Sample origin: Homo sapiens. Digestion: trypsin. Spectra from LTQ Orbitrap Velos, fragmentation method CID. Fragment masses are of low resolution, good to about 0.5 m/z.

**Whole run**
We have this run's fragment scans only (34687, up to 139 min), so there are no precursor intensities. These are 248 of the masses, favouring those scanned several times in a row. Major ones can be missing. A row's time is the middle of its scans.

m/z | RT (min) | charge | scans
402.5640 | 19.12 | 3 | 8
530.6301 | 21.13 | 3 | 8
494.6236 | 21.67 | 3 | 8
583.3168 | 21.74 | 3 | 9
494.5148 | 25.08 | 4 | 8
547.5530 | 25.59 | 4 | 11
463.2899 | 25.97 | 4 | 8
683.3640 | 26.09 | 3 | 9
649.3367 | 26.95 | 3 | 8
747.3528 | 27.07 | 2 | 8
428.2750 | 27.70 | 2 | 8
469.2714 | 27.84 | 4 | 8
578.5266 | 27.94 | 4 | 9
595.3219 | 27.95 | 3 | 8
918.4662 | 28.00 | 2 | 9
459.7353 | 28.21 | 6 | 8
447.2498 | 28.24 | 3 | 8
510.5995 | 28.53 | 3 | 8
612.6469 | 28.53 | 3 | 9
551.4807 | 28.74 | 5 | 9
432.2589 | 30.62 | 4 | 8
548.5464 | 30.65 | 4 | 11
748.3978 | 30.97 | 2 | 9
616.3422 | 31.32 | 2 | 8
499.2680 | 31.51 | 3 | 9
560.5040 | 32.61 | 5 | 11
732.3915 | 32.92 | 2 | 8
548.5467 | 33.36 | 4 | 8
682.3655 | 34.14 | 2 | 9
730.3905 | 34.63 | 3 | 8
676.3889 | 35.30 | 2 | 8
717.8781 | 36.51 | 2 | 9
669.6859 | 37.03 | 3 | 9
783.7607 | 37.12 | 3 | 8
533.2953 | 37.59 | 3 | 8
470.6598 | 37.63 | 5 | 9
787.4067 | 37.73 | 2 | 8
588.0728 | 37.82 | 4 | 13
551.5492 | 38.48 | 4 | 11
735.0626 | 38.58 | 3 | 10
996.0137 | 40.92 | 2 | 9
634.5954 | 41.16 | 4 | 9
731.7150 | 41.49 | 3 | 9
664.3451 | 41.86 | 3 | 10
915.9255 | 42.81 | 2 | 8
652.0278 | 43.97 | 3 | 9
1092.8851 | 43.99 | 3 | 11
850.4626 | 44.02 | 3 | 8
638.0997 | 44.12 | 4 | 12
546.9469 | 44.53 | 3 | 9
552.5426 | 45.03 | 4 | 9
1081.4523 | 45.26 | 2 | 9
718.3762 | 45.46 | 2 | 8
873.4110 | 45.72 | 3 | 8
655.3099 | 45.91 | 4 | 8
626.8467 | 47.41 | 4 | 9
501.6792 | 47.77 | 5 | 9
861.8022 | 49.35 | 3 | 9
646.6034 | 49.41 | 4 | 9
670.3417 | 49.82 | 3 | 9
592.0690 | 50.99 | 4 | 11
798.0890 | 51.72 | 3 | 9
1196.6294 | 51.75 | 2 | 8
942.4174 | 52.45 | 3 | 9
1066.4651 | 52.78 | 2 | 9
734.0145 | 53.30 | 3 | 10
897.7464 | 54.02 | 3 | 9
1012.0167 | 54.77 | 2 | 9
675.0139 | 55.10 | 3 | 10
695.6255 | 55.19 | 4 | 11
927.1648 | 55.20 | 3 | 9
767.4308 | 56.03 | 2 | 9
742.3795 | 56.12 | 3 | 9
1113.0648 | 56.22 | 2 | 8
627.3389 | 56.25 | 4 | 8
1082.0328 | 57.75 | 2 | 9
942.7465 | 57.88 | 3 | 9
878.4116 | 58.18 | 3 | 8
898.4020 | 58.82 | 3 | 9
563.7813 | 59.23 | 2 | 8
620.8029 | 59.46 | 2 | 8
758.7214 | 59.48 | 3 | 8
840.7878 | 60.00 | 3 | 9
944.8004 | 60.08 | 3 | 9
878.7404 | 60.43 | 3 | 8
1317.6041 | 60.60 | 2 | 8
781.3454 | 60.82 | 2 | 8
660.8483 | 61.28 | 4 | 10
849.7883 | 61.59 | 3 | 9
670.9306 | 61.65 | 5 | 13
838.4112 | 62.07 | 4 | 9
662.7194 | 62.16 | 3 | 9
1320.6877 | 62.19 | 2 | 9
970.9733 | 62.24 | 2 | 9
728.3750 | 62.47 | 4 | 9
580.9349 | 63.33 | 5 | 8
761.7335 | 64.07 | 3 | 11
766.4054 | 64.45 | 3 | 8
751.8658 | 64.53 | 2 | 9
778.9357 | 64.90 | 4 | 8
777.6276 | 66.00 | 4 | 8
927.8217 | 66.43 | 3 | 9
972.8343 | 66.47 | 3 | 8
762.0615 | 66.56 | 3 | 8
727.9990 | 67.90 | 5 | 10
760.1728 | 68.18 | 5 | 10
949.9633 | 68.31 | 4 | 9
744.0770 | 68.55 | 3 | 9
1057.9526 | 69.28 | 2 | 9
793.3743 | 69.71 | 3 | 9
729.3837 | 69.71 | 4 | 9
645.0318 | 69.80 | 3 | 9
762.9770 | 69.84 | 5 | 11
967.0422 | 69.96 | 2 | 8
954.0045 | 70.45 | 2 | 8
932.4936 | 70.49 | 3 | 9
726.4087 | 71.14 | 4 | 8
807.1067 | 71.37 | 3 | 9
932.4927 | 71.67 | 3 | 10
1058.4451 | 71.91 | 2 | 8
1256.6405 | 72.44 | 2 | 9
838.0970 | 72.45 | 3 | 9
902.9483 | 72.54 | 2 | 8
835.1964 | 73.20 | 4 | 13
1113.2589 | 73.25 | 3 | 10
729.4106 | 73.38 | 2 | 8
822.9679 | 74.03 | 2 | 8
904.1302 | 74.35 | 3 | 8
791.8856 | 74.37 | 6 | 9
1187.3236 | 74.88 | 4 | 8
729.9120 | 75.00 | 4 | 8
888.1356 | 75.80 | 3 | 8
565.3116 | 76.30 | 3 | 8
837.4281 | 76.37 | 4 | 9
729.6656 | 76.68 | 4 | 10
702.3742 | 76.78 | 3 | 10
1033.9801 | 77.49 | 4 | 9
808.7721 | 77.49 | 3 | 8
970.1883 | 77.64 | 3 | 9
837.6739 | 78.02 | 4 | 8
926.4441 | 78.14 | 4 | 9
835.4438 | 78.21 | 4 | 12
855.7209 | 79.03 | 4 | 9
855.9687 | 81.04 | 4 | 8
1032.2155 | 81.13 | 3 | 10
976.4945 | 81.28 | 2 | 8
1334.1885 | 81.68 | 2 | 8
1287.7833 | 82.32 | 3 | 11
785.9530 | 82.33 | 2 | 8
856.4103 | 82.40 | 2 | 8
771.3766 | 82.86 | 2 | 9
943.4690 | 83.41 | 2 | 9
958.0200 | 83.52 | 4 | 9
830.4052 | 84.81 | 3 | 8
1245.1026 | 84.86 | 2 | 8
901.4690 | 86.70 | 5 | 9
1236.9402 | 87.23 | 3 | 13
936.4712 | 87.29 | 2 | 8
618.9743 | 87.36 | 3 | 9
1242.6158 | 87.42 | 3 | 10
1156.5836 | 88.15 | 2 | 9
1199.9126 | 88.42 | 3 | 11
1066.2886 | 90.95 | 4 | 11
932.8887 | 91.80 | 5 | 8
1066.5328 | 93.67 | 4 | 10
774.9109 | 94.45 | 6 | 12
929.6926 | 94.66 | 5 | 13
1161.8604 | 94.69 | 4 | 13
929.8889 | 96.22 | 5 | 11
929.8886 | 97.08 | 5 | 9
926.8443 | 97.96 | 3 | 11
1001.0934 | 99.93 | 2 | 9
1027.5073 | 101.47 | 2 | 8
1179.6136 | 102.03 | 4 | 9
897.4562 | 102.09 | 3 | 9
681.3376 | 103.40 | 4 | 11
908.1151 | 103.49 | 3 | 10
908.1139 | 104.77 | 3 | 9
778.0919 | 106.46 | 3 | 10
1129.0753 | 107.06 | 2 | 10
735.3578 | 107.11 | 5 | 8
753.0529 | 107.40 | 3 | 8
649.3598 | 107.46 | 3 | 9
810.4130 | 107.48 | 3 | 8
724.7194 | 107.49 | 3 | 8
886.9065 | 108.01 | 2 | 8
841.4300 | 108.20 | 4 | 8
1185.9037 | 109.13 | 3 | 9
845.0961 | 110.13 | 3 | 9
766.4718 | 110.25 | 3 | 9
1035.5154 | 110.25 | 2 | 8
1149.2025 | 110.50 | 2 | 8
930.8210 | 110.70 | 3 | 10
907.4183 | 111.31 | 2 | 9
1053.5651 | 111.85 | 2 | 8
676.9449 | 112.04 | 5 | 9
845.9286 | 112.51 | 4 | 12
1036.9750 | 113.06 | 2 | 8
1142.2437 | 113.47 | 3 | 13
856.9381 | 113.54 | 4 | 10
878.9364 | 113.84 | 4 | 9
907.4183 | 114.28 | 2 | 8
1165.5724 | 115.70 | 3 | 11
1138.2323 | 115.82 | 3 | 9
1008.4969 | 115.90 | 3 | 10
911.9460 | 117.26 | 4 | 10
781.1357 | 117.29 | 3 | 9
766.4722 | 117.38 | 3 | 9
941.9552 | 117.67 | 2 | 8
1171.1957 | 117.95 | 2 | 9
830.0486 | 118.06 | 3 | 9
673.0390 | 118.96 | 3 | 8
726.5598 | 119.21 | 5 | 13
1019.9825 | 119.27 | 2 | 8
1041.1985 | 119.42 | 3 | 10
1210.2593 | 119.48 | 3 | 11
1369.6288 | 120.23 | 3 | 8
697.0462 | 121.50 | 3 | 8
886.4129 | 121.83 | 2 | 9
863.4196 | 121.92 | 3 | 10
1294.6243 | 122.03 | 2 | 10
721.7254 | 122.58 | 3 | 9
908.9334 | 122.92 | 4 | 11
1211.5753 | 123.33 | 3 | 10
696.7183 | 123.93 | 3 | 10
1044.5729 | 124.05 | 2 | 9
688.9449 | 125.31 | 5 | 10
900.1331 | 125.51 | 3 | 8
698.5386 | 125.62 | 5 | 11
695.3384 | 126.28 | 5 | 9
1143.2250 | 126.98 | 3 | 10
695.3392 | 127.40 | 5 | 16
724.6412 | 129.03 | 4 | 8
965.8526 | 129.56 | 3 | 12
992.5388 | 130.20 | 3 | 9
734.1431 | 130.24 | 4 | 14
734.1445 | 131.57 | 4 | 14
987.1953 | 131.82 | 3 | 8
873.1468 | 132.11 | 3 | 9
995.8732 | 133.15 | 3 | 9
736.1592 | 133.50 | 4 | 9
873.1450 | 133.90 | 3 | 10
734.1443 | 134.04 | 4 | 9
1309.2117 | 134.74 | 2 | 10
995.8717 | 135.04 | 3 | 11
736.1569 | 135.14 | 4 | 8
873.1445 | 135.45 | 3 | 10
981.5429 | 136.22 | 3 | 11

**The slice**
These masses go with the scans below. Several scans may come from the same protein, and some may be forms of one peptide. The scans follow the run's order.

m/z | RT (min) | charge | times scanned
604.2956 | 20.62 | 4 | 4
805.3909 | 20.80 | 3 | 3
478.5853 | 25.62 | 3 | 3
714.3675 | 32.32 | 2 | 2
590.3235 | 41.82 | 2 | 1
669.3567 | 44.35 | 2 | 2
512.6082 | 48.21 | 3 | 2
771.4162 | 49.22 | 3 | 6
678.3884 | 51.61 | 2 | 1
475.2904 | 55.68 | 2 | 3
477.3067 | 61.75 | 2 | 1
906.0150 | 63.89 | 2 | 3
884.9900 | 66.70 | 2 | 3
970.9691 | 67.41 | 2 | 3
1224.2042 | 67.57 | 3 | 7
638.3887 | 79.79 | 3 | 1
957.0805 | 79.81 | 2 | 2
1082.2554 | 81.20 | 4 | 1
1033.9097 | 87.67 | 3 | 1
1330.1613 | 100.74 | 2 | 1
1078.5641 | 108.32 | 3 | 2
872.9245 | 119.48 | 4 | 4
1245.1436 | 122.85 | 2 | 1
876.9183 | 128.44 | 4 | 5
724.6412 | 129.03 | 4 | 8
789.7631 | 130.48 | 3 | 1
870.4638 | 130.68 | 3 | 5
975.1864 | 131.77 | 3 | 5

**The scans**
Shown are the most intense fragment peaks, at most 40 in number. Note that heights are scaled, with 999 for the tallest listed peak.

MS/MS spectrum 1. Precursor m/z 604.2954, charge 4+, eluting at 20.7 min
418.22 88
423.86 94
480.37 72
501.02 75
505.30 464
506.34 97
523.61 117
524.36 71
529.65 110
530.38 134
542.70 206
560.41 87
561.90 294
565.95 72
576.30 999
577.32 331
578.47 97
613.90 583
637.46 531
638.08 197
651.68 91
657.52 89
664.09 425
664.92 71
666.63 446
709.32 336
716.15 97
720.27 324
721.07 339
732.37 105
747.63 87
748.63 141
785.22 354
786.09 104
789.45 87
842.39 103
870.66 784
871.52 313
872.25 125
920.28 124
Match: AQGGHSQGHVVPGGGLEGGGVASQDR
Posterior probability: 99%
Labelled peaks: 418.22 is y3, 505.30 is y4, 576.30 is y5, 732.37 is y7, 789.45 is y8, 480.37 is b10(2+), 664.09 is b15(2+), 785.22 is b17(2+), 561.90 is b19(3+), 870.66 is b20(2+), 920.28 is b21(2+), 613.90 is b21(3+), 637.46 is b22(3+), 709.32 is b24(3+), 747.63 is b25(3+), 720.27 is b16(2+) or y23(3+), 842.39 is b9-H2O or b19(2+), 506.34 is y4 13C, 577.32 is y5 13C

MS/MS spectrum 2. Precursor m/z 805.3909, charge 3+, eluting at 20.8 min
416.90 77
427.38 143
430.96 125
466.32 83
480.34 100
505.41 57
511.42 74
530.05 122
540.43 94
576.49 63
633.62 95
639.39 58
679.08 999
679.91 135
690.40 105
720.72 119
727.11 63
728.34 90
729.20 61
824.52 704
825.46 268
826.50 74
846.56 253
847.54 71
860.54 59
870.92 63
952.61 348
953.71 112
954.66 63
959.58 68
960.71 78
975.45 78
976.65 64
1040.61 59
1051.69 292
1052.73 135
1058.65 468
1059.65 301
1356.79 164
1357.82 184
Same neutral mass as scan 1, in a different charge state and at about the same time. Shared peaks include that scan's b10(2+), y4 and y5.
Match: AQGGHSQGHVVPGGGLEGGGVASQDR
Posterior probability: 90%
Labelled peaks: 505.41 is y4, 576.49 is y5, 846.56 is y9, 975.45 is y10, 1356.79 is y15, 679.08 is y15(2+), 728.34 is y16(2+), 860.54 is b9, 430.96 is b9(2+), 959.58 is b10, 480.34 is b10(2+), 1058.65 is b11, 530.05 is b11(2+), 720.72 is b16(2+), 1040.61 is b11-H2O, 847.54 is y9 13C, 1059.65 is b11 13C

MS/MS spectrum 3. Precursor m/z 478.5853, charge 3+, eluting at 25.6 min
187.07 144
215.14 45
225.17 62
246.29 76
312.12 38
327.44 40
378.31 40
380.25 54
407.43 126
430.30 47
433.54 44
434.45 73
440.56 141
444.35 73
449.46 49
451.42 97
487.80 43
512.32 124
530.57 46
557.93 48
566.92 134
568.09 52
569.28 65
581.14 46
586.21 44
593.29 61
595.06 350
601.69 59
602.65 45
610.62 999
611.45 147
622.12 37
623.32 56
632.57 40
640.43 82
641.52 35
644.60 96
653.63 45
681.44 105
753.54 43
Match: DVSHEIIQHEVK
Posterior probability: 99%
Labelled peaks: 246.29 is y2, 512.32 is y4, 640.43 is y5, 753.54 is y6, 566.92 is y9(2+), 610.62 is y10(2+), 407.43 is y10(3+), 440.56 is y11(3+), 215.14 is b2, 681.44 is b6, 595.06 is b10(2+), 644.60 is b11(2+), 641.52 is y5 13C

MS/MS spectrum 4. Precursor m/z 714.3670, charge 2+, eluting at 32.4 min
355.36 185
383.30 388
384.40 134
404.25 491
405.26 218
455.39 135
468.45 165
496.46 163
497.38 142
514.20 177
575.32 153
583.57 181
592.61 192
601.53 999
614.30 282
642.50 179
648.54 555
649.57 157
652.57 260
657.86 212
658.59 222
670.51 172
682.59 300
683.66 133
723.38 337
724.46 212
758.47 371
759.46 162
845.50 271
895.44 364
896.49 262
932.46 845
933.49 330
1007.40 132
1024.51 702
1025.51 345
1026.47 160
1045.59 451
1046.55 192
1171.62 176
Match: AGKFPSLLTHNEN
Posterior probability: 70%
Labelled peaks: 614.30 is y5, 1024.51 is y9, 1171.62 is y10, 404.25 is b4, 648.54 is b12(2+), 355.36 is y6-H2O(2+), 455.39 is y8-H2O(2+), 1007.40 is y9-NH3, 1025.51 is y9 13C

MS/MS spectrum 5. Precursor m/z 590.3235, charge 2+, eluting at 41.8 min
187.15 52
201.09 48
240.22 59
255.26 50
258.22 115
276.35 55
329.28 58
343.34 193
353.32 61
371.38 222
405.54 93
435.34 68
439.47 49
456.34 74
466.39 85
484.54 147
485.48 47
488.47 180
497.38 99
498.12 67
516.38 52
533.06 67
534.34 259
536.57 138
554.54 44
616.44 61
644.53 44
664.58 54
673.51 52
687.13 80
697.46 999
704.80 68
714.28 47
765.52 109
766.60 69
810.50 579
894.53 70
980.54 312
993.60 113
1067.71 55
Match: SVVETQTLFR
Posterior probability: 99%
Labelled peaks: 435.34 is y3, 536.57 is y4, 664.58 is y5, 765.52 is y6, 894.53 is y7, 993.60 is y8, 497.38 is y8(2+), 187.15 is b2, 516.38 is b5, 488.47 is y8-H2O(2+), 258.22 is a3, 616.44 is a6, 766.60 is y6 13C

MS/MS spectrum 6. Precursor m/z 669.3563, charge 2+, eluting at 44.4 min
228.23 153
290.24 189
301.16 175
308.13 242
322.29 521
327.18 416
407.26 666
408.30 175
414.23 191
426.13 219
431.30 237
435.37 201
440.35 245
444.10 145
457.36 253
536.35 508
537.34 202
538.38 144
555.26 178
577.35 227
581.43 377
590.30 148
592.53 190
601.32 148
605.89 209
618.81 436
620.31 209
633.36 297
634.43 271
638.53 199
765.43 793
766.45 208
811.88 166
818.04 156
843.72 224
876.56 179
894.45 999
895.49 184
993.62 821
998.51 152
Against scan 5, this peptide measures about 158.07 Da heavier. Recurring here: scan 5's y3, y4, y6, y7 and y8.
Match: SASVVETQTLFR
Posterior probability: 99%
Labelled peaks: 322.29 is y2, 435.37 is y3, 536.35 is y4, 765.43 is y6, 894.45 is y7, 993.62 is y8, 590.30 is y10(2+), 228.23 is b3-H2O, 327.18 is b4-H2O, 555.26 is b6-H2O, 998.51 is b10-H2O, 537.34 is y4 13C, 766.45 is y6 13C, 895.49 is y7 13C

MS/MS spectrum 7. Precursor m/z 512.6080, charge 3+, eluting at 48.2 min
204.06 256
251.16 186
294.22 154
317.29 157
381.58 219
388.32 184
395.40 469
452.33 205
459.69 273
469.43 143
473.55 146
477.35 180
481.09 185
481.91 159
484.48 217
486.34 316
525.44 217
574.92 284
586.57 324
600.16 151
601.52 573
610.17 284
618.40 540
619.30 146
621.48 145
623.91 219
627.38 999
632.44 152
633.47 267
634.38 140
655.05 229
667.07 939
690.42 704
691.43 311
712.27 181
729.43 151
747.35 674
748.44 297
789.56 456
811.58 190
Match: RTDIFGVEETAIGK
Posterior probability: 99%
Labelled peaks: 204.06 is y2, 317.29 is y3, 388.32 is y4, 618.40 is y6, 747.35 is y7, 452.33 is y9(2+), 486.34 is b4, 633.47 is b5, 789.56 is b7, 395.40 is b7(2+), 459.69 is b8(2+), 574.92 is b10(2+), 667.07 is b12(2+), 690.42 is b6 or y13(2+), 619.30 is y6 13C, 634.38 is b5 13C, 748.44 is y7 13C

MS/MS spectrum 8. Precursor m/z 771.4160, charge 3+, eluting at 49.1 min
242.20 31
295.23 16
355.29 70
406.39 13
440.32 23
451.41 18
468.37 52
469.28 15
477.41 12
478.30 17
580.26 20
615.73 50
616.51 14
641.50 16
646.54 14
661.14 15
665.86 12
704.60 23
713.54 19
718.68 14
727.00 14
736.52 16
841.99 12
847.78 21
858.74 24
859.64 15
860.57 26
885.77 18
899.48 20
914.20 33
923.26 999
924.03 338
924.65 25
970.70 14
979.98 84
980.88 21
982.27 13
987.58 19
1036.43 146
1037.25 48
Match: LQLLPPSRPPPEPEPGTMVEK
Posterior probability: 90%
Labelled peaks: 704.60 is y13(2+), 923.26 is y17(2+), 615.73 is y17(3+), 979.98 is y18(2+), 1036.43 is y19(2+), 242.20 is b2, 355.29 is b3, 468.37 is b4, 914.20 is y17-H2O(2+), 440.32 is a4, 469.28 is b4 13C

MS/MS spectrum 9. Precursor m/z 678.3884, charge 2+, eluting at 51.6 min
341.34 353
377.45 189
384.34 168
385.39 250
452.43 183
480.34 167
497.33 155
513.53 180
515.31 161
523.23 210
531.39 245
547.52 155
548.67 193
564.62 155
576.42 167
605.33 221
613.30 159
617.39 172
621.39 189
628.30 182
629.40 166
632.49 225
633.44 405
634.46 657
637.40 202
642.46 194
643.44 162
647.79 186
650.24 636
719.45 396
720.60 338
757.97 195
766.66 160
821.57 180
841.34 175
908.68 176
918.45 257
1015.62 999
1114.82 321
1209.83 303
Match: LKVPPAINQFTQ
Posterior probability: 99%
Labelled peaks: 523.23 is y4, 637.40 is y5, 821.57 is y7, 918.45 is y8, 1015.62 is y9, 1114.82 is y10, 341.34 is b3, 719.45 is b7, 1209.83 is b11

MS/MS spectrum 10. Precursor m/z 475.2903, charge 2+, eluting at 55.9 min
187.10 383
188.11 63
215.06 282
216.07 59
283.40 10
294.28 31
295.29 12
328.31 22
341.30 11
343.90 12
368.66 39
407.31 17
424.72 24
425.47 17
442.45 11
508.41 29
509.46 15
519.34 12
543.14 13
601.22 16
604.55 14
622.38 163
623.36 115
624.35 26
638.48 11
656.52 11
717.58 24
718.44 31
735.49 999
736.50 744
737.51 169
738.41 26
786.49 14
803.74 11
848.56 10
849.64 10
Match: DVISLKFK
Posterior probability: 90%
Labelled peaks: 294.28 is y2, 622.38 is y5, 735.49 is y6, 215.06 is b2, 328.31 is b3, 717.58 is y6-H2O, 718.44 is y6-NH3, 187.10 is a2

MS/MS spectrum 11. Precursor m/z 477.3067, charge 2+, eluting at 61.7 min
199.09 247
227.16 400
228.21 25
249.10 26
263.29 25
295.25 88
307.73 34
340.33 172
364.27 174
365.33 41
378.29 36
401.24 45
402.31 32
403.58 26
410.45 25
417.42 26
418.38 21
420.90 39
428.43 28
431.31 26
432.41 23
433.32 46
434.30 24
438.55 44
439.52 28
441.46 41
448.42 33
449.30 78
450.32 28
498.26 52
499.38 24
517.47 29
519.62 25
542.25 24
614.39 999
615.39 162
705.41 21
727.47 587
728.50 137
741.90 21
Match: not identified

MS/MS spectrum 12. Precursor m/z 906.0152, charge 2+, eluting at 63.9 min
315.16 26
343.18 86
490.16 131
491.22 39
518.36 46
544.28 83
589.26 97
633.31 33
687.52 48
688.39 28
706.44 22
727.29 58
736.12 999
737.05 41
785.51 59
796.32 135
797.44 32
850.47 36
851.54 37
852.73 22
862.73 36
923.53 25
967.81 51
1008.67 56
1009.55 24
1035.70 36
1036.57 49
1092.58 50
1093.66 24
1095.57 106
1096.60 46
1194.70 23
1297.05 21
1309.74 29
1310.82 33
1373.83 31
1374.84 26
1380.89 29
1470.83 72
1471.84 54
Against scan 9, the neutral mass is about 455.25 Da heavier. Shifted by that mass: that scan's y5 to 1092.58 (y9 here), y8 to 1373.83 (y12 here), y9 to 1470.83 (y13 here).
Match: LKVPPAINQFTQALDR
Posterior probability: 90%
Labelled peaks: 850.47 is y7, 490.16 is y8(2+), 1092.58 is y9, 1373.83 is y12, 687.52 is y12(2+), 1470.83 is y13, 736.12 is y13(2+), 785.51 is y14(2+), 518.36 is b5-NH3, 589.26 is b6-NH3, 1309.74 is a12, 1380.89 is a13, 1093.66 is y9 13C, 1374.84 is y12 13C, 1471.84 is y13 13C

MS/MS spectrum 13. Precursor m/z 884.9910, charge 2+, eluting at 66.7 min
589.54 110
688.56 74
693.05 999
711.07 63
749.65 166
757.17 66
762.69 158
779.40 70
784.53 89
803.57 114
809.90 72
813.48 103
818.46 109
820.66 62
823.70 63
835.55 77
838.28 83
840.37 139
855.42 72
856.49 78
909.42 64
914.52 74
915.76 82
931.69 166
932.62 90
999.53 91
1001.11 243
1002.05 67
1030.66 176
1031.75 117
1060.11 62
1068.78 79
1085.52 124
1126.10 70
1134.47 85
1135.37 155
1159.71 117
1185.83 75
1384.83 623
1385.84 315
Match: IASLPQEVQDVSLLEK
Posterior probability: 99%
Labelled peaks: 589.54 is y5, 688.56 is y6, 803.57 is y7, 931.69 is y8, 1030.66 is y9, 1159.71 is y10, 1384.83 is y12, 693.05 is y12(2+), 749.65 is y13(2+), 914.52 is y8-NH3, 820.66 is b8-H2O, 932.62 is y8 13C, 1031.75 is y9 13C, 1385.84 is y12 13C

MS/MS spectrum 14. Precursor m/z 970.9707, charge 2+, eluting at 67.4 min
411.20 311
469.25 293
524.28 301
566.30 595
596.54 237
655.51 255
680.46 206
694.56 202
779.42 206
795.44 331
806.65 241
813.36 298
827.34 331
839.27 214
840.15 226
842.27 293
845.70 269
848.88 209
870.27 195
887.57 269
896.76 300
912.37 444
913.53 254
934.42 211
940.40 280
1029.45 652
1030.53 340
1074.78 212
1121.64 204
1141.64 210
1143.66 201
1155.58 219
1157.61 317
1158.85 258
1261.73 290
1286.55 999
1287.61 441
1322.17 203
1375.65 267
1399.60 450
Match: EELGLIEQAYDNPHEAL
Posterior probability: 99%
Labelled peaks: 469.25 is y4, 566.30 is y5, 680.46 is y6, 795.44 is y7, 1029.45 is y9, 1157.61 is y10, 1286.55 is y11, 1399.60 is y12, 842.27 is y15(2+), 655.51 is b6, 912.37 is b8, 1261.73 is b11, 1375.65 is b12, 940.40 is y8-H2O, 411.20 is b4-H2O, 524.28 is b5-H2O, 913.53 is b8 13C, 1030.53 is y9 13C, 1287.61 is y11 13C

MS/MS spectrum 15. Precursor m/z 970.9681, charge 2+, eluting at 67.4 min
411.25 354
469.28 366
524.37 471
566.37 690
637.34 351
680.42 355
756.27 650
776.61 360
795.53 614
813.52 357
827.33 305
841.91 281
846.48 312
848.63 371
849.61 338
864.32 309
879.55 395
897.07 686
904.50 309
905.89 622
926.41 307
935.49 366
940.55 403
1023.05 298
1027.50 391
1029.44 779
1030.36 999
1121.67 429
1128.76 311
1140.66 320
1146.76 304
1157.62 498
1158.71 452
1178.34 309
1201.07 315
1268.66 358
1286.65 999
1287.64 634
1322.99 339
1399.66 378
The same precursor as scan 14 and at about the same time. Recurring here: that scan's y5, y6, y7, y9, y10, y11, y12 and y15(2+).
Match: EELGLIEQAYDNPHEAL
Posterior probability: 99%
Labelled peaks: 469.28 is y4, 566.37 is y5, 680.42 is y6, 795.53 is y7, 1029.44 is y9, 1157.62 is y10, 1286.65 is y11, 1399.66 is y12, 841.91 is y15(2+), 1146.76 is b10, 411.25 is b4-H2O, 524.37 is b5-H2O, 1158.71 is y10 13C, 1287.64 is y11 13C

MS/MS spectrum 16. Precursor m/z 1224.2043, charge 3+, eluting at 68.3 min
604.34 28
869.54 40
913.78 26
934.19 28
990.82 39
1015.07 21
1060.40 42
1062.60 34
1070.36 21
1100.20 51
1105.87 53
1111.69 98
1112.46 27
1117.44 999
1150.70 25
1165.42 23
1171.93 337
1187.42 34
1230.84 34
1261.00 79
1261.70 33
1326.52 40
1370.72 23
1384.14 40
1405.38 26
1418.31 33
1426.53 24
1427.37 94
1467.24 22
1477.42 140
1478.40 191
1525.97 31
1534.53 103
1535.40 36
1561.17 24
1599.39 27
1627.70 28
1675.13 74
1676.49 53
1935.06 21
Match: SAYPGQITSNMFCAGYLEGGKDSCQGDSGGPVVCSGK
Posterior probability: 90%
Labelled peaks: 1062.60 is y12, 869.54 is y19(2+), 934.19 is y20(2+), 990.82 is y21(2+), 1187.42 is y25(2+), 1261.00 is y26(2+), 1326.52 is y27(2+), 1427.37 is y29(2+), 1534.53 is y31(2+), 1675.13 is y34(2+), 1117.44 is y34(3+), 1171.93 is y35(3+), 604.34 is b6, 1150.70 is b11, 1477.42 is y30(2+) or y16-H2O

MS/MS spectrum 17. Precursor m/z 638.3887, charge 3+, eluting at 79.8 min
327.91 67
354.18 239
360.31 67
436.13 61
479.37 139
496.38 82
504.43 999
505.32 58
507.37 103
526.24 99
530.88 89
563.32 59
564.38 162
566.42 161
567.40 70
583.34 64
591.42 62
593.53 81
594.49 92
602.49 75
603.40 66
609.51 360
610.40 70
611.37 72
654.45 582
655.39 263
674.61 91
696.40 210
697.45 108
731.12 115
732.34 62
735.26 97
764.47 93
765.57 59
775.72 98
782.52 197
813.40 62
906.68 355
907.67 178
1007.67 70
Match: ILIQDIPLPGAQPPSILK
Posterior probability: 90%
Labelled peaks: 654.45 is y6, 327.91 is y6(2+), 782.52 is y7, 1007.67 is y10, 504.43 is y10(2+), 609.51 is y12(2+), 583.34 is b5, 696.40 is b6, 906.68 is b8, 530.88 is b10(2+), 764.47 is y7-H2O, 566.42 is b11(2+) or b5-NH3, 655.39 is y6 13C, 697.45 is b6 13C, 765.57 is y7-H2O 13C, 907.67 is b8 13C

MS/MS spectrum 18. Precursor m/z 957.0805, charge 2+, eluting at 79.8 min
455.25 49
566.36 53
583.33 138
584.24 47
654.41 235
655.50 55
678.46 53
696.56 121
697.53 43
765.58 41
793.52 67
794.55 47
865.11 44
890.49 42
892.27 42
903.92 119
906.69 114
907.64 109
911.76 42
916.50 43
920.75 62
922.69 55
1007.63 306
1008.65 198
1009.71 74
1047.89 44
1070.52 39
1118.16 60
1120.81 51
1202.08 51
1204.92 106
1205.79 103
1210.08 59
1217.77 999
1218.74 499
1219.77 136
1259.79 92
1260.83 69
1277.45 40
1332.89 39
Same neutral mass as scan 17, at another charge and at about the same time. The peaks in common include that scan's b5, b6, b8, y6 and y10.
Match: ILIQDIPLPGAQPPSILK
Posterior probability: 90%
Labelled peaks: 654.41 is y6, 1007.63 is y10, 1120.81 is y11, 1217.77 is y12, 583.33 is b5, 696.56 is b6, 793.52 is b7, 906.69 is b8, 1259.79 is b12, 566.36 is b5-NH3, 678.46 is b6-H2O, 584.24 is b5 13C, 655.50 is y6 13C, 697.53 is b6 13C, 1008.65 is y10 13C, 1218.74 is y12 13C, 1260.83 is b12 13C

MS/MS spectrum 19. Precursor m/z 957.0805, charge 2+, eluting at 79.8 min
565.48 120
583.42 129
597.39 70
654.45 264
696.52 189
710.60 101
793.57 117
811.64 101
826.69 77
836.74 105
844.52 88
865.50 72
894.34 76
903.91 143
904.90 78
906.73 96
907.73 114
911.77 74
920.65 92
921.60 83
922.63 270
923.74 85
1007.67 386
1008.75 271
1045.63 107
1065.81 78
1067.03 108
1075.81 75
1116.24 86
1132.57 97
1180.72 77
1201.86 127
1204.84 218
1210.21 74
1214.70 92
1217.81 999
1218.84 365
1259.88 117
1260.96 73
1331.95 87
Same precursor as scan 18 and at about the same time. Shared peaks include scan 18's b5, b6, b7, b8, b12, y6, y10 and y12.
Match: ILIQDIPLPGAQPPSILK
Posterior probability: 75%
Labelled peaks: 654.45 is y6, 1007.67 is y10, 1217.81 is y12, 583.42 is b5, 696.52 is b6, 793.57 is b7, 906.73 is b8, 1259.88 is b12, 565.48 is b5-H2O, 1008.75 is y10 13C, 1218.84 is y12 13C, 1260.96 is b12 13C

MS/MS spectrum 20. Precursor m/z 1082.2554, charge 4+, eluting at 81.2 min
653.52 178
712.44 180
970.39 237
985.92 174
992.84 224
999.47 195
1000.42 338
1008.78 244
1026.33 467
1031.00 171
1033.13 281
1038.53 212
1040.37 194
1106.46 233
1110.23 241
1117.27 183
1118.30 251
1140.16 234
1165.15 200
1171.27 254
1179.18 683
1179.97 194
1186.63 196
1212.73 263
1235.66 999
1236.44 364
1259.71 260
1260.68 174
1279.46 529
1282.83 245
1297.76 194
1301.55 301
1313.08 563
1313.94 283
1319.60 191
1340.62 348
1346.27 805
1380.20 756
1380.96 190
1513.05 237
Match: none found

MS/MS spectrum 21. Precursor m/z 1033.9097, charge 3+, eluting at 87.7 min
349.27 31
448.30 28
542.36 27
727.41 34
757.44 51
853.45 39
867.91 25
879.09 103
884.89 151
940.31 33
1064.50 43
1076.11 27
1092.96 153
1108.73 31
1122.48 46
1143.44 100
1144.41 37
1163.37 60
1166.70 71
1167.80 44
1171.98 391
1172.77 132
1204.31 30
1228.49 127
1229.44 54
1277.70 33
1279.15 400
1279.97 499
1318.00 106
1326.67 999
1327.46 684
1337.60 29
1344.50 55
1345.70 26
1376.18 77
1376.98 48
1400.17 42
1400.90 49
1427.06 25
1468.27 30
Match: GYQVPVLGTPSLLGQSLLHGQ[Deamidated]LIPTTGPVR
Posterior probability: 35%
Next best: GYQVPVLGTPSLLGQ[Deamidated]SLLHGQLIPTTGPVR (confidence 15%)
Too few site-determining ions to place the modification firmly.
Labelled peaks under the best match: 727.41 is y7, 1092.96 is y21(2+), 1143.44 is y22(2+), 1171.98 is y23(2+), 1228.49 is y24(2+), 1326.67 is y26(2+), 884.89 is y26(3+), 1376.18 is y27(2+), 349.27 is b3, 448.30 is b4, 757.44 is b7, 1318.00 is y26-H2O(2+), 879.09 is y17-H2O(2+) or y26-H2O(3+)

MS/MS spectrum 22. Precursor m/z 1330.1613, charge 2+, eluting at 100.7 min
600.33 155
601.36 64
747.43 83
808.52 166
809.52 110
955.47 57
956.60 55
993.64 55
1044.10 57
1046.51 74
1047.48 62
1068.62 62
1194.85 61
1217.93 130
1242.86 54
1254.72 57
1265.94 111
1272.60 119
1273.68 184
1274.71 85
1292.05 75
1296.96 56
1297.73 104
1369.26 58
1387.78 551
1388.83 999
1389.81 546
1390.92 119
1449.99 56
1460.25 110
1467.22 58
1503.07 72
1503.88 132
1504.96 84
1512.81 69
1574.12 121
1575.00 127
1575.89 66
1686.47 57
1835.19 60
Match: EPPPEFEFIADPPSISAFDLDVVK
Posterior probability: 90%
Labelled peaks: 993.64 is y9, 1387.78 is y13, 1503.07 is y14, 1574.12 is y15, 1265.94 is y23(2+), 1272.60 is b11, 1273.68 is y12-NH3, 808.52 is b7-H2O, 955.47 is b8-H2O, 1068.62 is b9-H2O, 1254.72 is b11-H2O, 809.52 is b7-H2O 13C, 1274.71 is y12-NH3 13C, 1575.00 is y15 13C

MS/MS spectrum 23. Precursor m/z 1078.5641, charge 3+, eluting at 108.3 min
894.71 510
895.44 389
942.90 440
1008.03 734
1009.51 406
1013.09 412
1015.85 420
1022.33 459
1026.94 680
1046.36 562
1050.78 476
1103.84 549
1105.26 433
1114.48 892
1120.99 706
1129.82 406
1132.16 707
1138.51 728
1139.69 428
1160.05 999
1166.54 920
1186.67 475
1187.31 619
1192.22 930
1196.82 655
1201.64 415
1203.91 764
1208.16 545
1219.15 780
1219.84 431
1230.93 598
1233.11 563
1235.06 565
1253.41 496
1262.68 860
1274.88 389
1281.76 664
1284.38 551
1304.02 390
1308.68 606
Match: SHIQSLPDLSLLPNVTGGLAPLPSAGDLFSTD selected as M+1
Posterior probability: 30%
Next best: SHIQSLPDLSLLPN[Deamidated]VTGGLAPLPSAGDLFSTD (confidence 10%)
A deamidated peptide is hard to tell from a heavier isotope of the unmodified one.
Labelled peaks under the best match: 1009.51 is y10

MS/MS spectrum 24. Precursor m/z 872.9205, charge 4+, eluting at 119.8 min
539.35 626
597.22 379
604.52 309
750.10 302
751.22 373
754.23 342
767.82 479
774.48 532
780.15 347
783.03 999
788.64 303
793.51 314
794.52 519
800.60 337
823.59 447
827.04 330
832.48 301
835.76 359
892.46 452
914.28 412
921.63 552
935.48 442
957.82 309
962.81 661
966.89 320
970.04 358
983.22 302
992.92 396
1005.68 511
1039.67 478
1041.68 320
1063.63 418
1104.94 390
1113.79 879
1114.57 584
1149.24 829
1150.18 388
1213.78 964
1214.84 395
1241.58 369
Match: DDPVIEGPM[Oxidation]YVTEMAFLSDPADGSLYILGTQK
Posterior probability: 35%
Next best: DDPVIEGPMYVTEM[Oxidation]AFLSDPADGSLYILGTQK (confidence 25%)
Too few site-determining ions to place the modification firmly.
Labelled peaks under the best match: 935.48 is y8, 962.81 is b17(2+)

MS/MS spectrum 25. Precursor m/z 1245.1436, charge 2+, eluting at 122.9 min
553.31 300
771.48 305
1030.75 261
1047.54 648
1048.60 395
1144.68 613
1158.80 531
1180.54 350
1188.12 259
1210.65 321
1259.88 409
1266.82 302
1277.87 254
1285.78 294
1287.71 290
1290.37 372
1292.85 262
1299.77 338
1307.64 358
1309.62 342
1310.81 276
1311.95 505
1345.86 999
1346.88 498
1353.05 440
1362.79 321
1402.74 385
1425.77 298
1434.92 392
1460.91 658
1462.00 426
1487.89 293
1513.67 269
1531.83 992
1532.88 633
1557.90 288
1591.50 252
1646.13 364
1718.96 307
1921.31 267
Match: LGNVDAFQLADGLQYIFAHVGQL
Posterior probability: 90%
Labelled peaks: 771.48 is y7, 1047.54 is y9, 1345.86 is y12, 1460.91 is y13, 1531.83 is y14, 1144.68 is b11, 1718.96 is b16, 1030.75 is y9-NH3, 1425.77 is b14-NH3, 553.31 is y5 or b6-NH3, 1048.60 is y9 13C, 1346.88 is y12 13C, 1462.00 is y13 13C, 1532.88 is y14 13C

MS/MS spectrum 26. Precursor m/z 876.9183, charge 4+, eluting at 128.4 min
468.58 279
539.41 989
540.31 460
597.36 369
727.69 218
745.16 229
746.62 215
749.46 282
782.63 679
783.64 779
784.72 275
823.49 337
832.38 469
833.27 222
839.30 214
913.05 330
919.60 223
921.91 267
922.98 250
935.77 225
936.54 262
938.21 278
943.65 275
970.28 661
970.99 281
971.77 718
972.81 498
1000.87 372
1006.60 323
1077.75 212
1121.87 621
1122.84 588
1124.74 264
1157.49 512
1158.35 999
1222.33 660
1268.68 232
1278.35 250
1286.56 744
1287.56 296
Match: DDPVIEGPM[Oxidation]YVTEM[Oxidation]AFLSDPADGSLYILGTQK
Posterior probability: 90%
Labelled peaks: 935.77 is y8, 468.58 is y8(2+), 839.30 is y16(2+), 913.05 is y17(2+), 823.49 is b8, 970.28 is b9, 970.99 is b17(2+), 1077.75 is y20-H2O(2+)

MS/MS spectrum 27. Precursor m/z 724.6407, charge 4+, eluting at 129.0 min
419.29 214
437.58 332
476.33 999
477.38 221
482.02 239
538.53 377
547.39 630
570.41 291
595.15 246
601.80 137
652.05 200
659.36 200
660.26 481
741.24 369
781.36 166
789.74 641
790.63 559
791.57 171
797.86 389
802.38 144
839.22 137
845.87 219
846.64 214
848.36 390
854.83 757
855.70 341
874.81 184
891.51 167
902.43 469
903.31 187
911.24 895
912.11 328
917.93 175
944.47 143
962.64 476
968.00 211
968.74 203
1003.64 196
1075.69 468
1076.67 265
Match: VGATAAVYSAAILEYLTAEVLELAGNASK
Posterior probability: 90%
Labelled peaks: 419.29 is y4, 476.33 is y5, 547.39 is y6, 902.43 is y9, 652.05 is y13(2+), 854.83 is y16(2+), 911.24 is y17(2+), 968.00 is y18(2+), 570.41 is b7, 891.51 is b10, 962.64 is b11, 482.02 is b11(2+), 1075.69 is b12, 659.36 is b14(2+), 741.24 is b15(2+), 797.86 is b16(2+), 848.36 is b17(2+), 944.47 is b11-H2O, 839.22 is b17-H2O(2+), 477.38 is y5 13C, 903.31 is y9 13C, 1076.67 is b12 13C

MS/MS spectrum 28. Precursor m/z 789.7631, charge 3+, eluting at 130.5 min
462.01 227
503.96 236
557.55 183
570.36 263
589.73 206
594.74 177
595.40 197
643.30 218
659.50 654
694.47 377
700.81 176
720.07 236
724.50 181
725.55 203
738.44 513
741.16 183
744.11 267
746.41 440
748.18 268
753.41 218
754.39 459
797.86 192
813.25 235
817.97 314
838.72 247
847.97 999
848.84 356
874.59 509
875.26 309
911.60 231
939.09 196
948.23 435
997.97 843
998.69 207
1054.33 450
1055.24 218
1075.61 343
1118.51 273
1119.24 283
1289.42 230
Against scan 27, the neutral mass is about 528.27 Da lighter. Shared peaks include scan 27's b7, b12, b14(2+), b15(2+), b16(2+) and b17(2+).
Match: VGATAAVYSAAILEYLTAEVLEL
Posterior probability: 60%
Labelled peaks: 570.36 is b7, 1075.61 is b12, 594.74 is b13(2+), 659.50 is b14(2+), 741.16 is b15(2+), 797.86 is b16(2+), 847.97 is b17(2+), 948.23 is b19(2+), 997.97 is b20(2+), 1054.33 is b21(2+), 1118.51 is b22(2+), 874.59 is b18-H2O(2+), 939.09 is b19-H2O(2+)

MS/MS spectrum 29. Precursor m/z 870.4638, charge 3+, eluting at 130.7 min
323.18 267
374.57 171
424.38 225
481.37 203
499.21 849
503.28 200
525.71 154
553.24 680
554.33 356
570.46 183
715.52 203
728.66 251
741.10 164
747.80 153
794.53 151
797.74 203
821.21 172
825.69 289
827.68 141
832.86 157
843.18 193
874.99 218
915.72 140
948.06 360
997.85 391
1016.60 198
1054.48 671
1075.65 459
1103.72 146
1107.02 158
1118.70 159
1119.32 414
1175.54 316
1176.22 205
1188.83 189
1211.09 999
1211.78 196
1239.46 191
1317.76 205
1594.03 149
Relative to scan 27, the neutral mass is about 286.16 Da lighter. Shared peaks include scan 27's b7, b12, b15(2+) and b16(2+).
Match: VGATAAVYSAAILEYLTAEVLELAGN
Posterior probability: 90%
Labelled peaks: 503.28 is y5, 715.52 is y7, 915.72 is y9, 1016.60 is y10, 570.46 is b7, 1075.65 is b12, 1188.83 is b13, 1317.76 is b14, 741.10 is b15(2+), 1594.03 is b16, 797.74 is b16(2+), 948.06 is b19(2+), 997.85 is b20(2+), 1054.48 is b21(2+), 1118.70 is b22(2+), 1175.54 is b23(2+), 1211.09 is b24(2+), 1239.46 is b25(2+)

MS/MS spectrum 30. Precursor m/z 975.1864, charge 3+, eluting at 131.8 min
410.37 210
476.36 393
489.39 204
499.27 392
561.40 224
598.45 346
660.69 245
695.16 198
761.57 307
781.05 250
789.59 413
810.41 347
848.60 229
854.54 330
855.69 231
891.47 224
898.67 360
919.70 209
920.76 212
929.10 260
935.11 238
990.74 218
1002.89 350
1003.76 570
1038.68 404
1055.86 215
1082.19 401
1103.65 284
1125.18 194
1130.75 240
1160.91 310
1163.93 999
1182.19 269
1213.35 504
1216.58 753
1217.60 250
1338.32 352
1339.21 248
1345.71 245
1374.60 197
Match: [Formyl]-VGATAAVYSAAILEYLTAEVLELAGNASK
Posterior probability: 40%
Labelled peaks: 476.36 is y5, 660.69 is y7, 789.59 is y8, 1130.75 is y11, 854.54 is y16(2+), 1038.68 is y20(2+), 1082.19 is y21(2+), 1163.93 is y22(2+), 1213.35 is y23(2+), 499.27 is b6, 598.45 is b7, 761.57 is b8, 848.60 is b9, 919.70 is b10, 990.74 is b11, 1103.65 is b12, 1216.58 is b13, 781.05 is y15-H2O(2+), 410.37 is b5-H2O, 891.47 is a10, 1002.89 is b20-H2O(2+) or y19(2+), 1345.71 is b14 or b27(2+), 1217.60 is b13 13C

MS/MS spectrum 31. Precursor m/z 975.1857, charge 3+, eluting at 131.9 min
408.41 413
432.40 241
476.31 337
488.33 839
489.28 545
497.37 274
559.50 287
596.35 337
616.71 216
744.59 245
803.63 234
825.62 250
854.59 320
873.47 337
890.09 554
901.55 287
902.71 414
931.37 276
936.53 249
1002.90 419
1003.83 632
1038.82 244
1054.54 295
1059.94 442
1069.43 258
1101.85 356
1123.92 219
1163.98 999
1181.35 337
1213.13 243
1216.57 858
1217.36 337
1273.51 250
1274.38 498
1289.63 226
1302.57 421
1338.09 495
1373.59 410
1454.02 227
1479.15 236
Match: [Formyl]-VGATAAVYSAAILEYLTAEVLELAGNASK
Posterior probability: 35%
Labelled peaks: 476.31 is y5, 902.71 is y9, 1302.57 is y13, 854.59 is y16(2+), 1038.82 is y20(2+), 1163.98 is y22(2+), 1213.13 is y23(2+), 1216.57 is b13, 901.55 is b10-H2O, 1002.90 is y19(2+) or b20-H2O(2+)

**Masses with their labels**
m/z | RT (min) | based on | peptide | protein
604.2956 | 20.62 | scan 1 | AQGGHSQGHVVPGGGLEGGGVASQDR | SAFB2
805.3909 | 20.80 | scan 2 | AQGGHSQGHVVPGGGLEGGGVASQDR | SAFB2
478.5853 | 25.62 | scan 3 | DVSHEIIQHEVK | RBBP6
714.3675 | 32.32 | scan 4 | AGKFPSLLTHNEN (uncertain) | RPL10A, if the peptide is right
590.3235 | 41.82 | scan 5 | SVVETQTLFR | GRAMD1A
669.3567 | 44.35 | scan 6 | SASVVETQTLFR | GRAMD1A
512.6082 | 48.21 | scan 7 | RTDIFGVEETAIGK | SF3A1
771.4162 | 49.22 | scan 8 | LQLLPPSRPPPEPEPGTMVEK | GRAMD1A
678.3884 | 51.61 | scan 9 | LKVPPAINQFTQ | RPL7A
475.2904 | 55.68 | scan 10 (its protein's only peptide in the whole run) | DVISLKFK | CNTNAP3B (or a close relative) (rests on one peptide)
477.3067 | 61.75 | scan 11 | unlabelled | -
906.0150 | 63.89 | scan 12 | LKVPPAINQFTQALDR | RPL7A
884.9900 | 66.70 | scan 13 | IASLPQEVQDVSLLEK | RPRD1B
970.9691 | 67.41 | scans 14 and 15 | EELGLIEQAYDNPHEAL | PRPF8
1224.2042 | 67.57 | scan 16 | SAYPGQITSNMFCAGYLEGGKDSCQGDSGGPVVCSGK | PRSS1 of Bos taurus, a contaminant
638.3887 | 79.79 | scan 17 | ILIQDIPLPGAQPPSILK | WBP11
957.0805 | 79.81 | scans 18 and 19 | ILIQDIPLPGAQPPSILK | WBP11
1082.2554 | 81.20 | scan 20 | unlabelled | -
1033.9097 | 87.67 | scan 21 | GYQVPVLGTPSLLGQSLLHGQ[Deamidated]LIPTTGPVR (only a guess) | RBBP6, if the peptide is right
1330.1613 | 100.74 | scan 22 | EPPPEFEFIADPPSISAFDLDVVK | SF3A1
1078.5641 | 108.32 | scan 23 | SHIQSLPDLSLLPNVTGGLAPLPSAGDLFSTD selected as M+1 (only a guess) | RPRD1B, if the peptide is right
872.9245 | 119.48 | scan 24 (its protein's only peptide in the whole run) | DDPVIEGPM[Oxidation]YVTEMAFLSDPADGSLYILGTQK (only a guess) | ERN2, if the peptide is right (rests on one peptide)
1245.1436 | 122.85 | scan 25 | LGNVDAFQLADGLQYIFAHVGQL | PRPF8
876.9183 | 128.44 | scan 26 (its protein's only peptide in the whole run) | DDPVIEGPM[Oxidation]YVTEM[Oxidation]AFLSDPADGSLYILGTQK | ERN2 (rests on one peptide)
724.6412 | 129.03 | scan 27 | VGATAAVYSAAILEYLTAEVLELAGNASK | H2AZ1 (or a close relative)
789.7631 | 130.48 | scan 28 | VGATAAVYSAAILEYLTAEVLEL (uncertain) | H2AZ1 (or a close relative), if the peptide is right
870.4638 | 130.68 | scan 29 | VGATAAVYSAAILEYLTAEVLELAGN | H2AZ1 (or a close relative)
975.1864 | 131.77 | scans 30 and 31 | [Formyl]-VGATAAVYSAAILEYLTAEVLELAGNASK (only a guess) | H2AZ1 (or a close relative), if the peptide is right

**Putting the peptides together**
- Scans 5, 6 and 8: 3 peptides of Protein Aster-A (GRAMD1A, Q96CP6). These scans cover residues 23-43 and 437-448 of its 724 residues.
- Scans 7 and 22: 2 peptides of Splicing factor 3A subunit 1 (SF3A1, Q15459). These scans cover residues 145-168 and 473-486 of its 793 residues.
- Scans 9 and 12: 2 peptides of Large ribosomal subunit protein eL8 (RPL7A, P62424). These scans cover residues 74-89 of its 266 residues.
- Scans 14, 15 and 25: 2 peptides of Pre-mRNA-processing-splicing factor 8 (PRPF8, Q6P2Q9). These scans cover residues 566-588 and 862-878 of its 2335 residues.
- Scans 27 and 29: 2 peptides of Histone H2A.Z (H2AZ1, P0C0S5). These scans cover residues 47-75 of its 128 residues. Each could also come from a close relative. Scans 28, 30 and 31 may belong here too.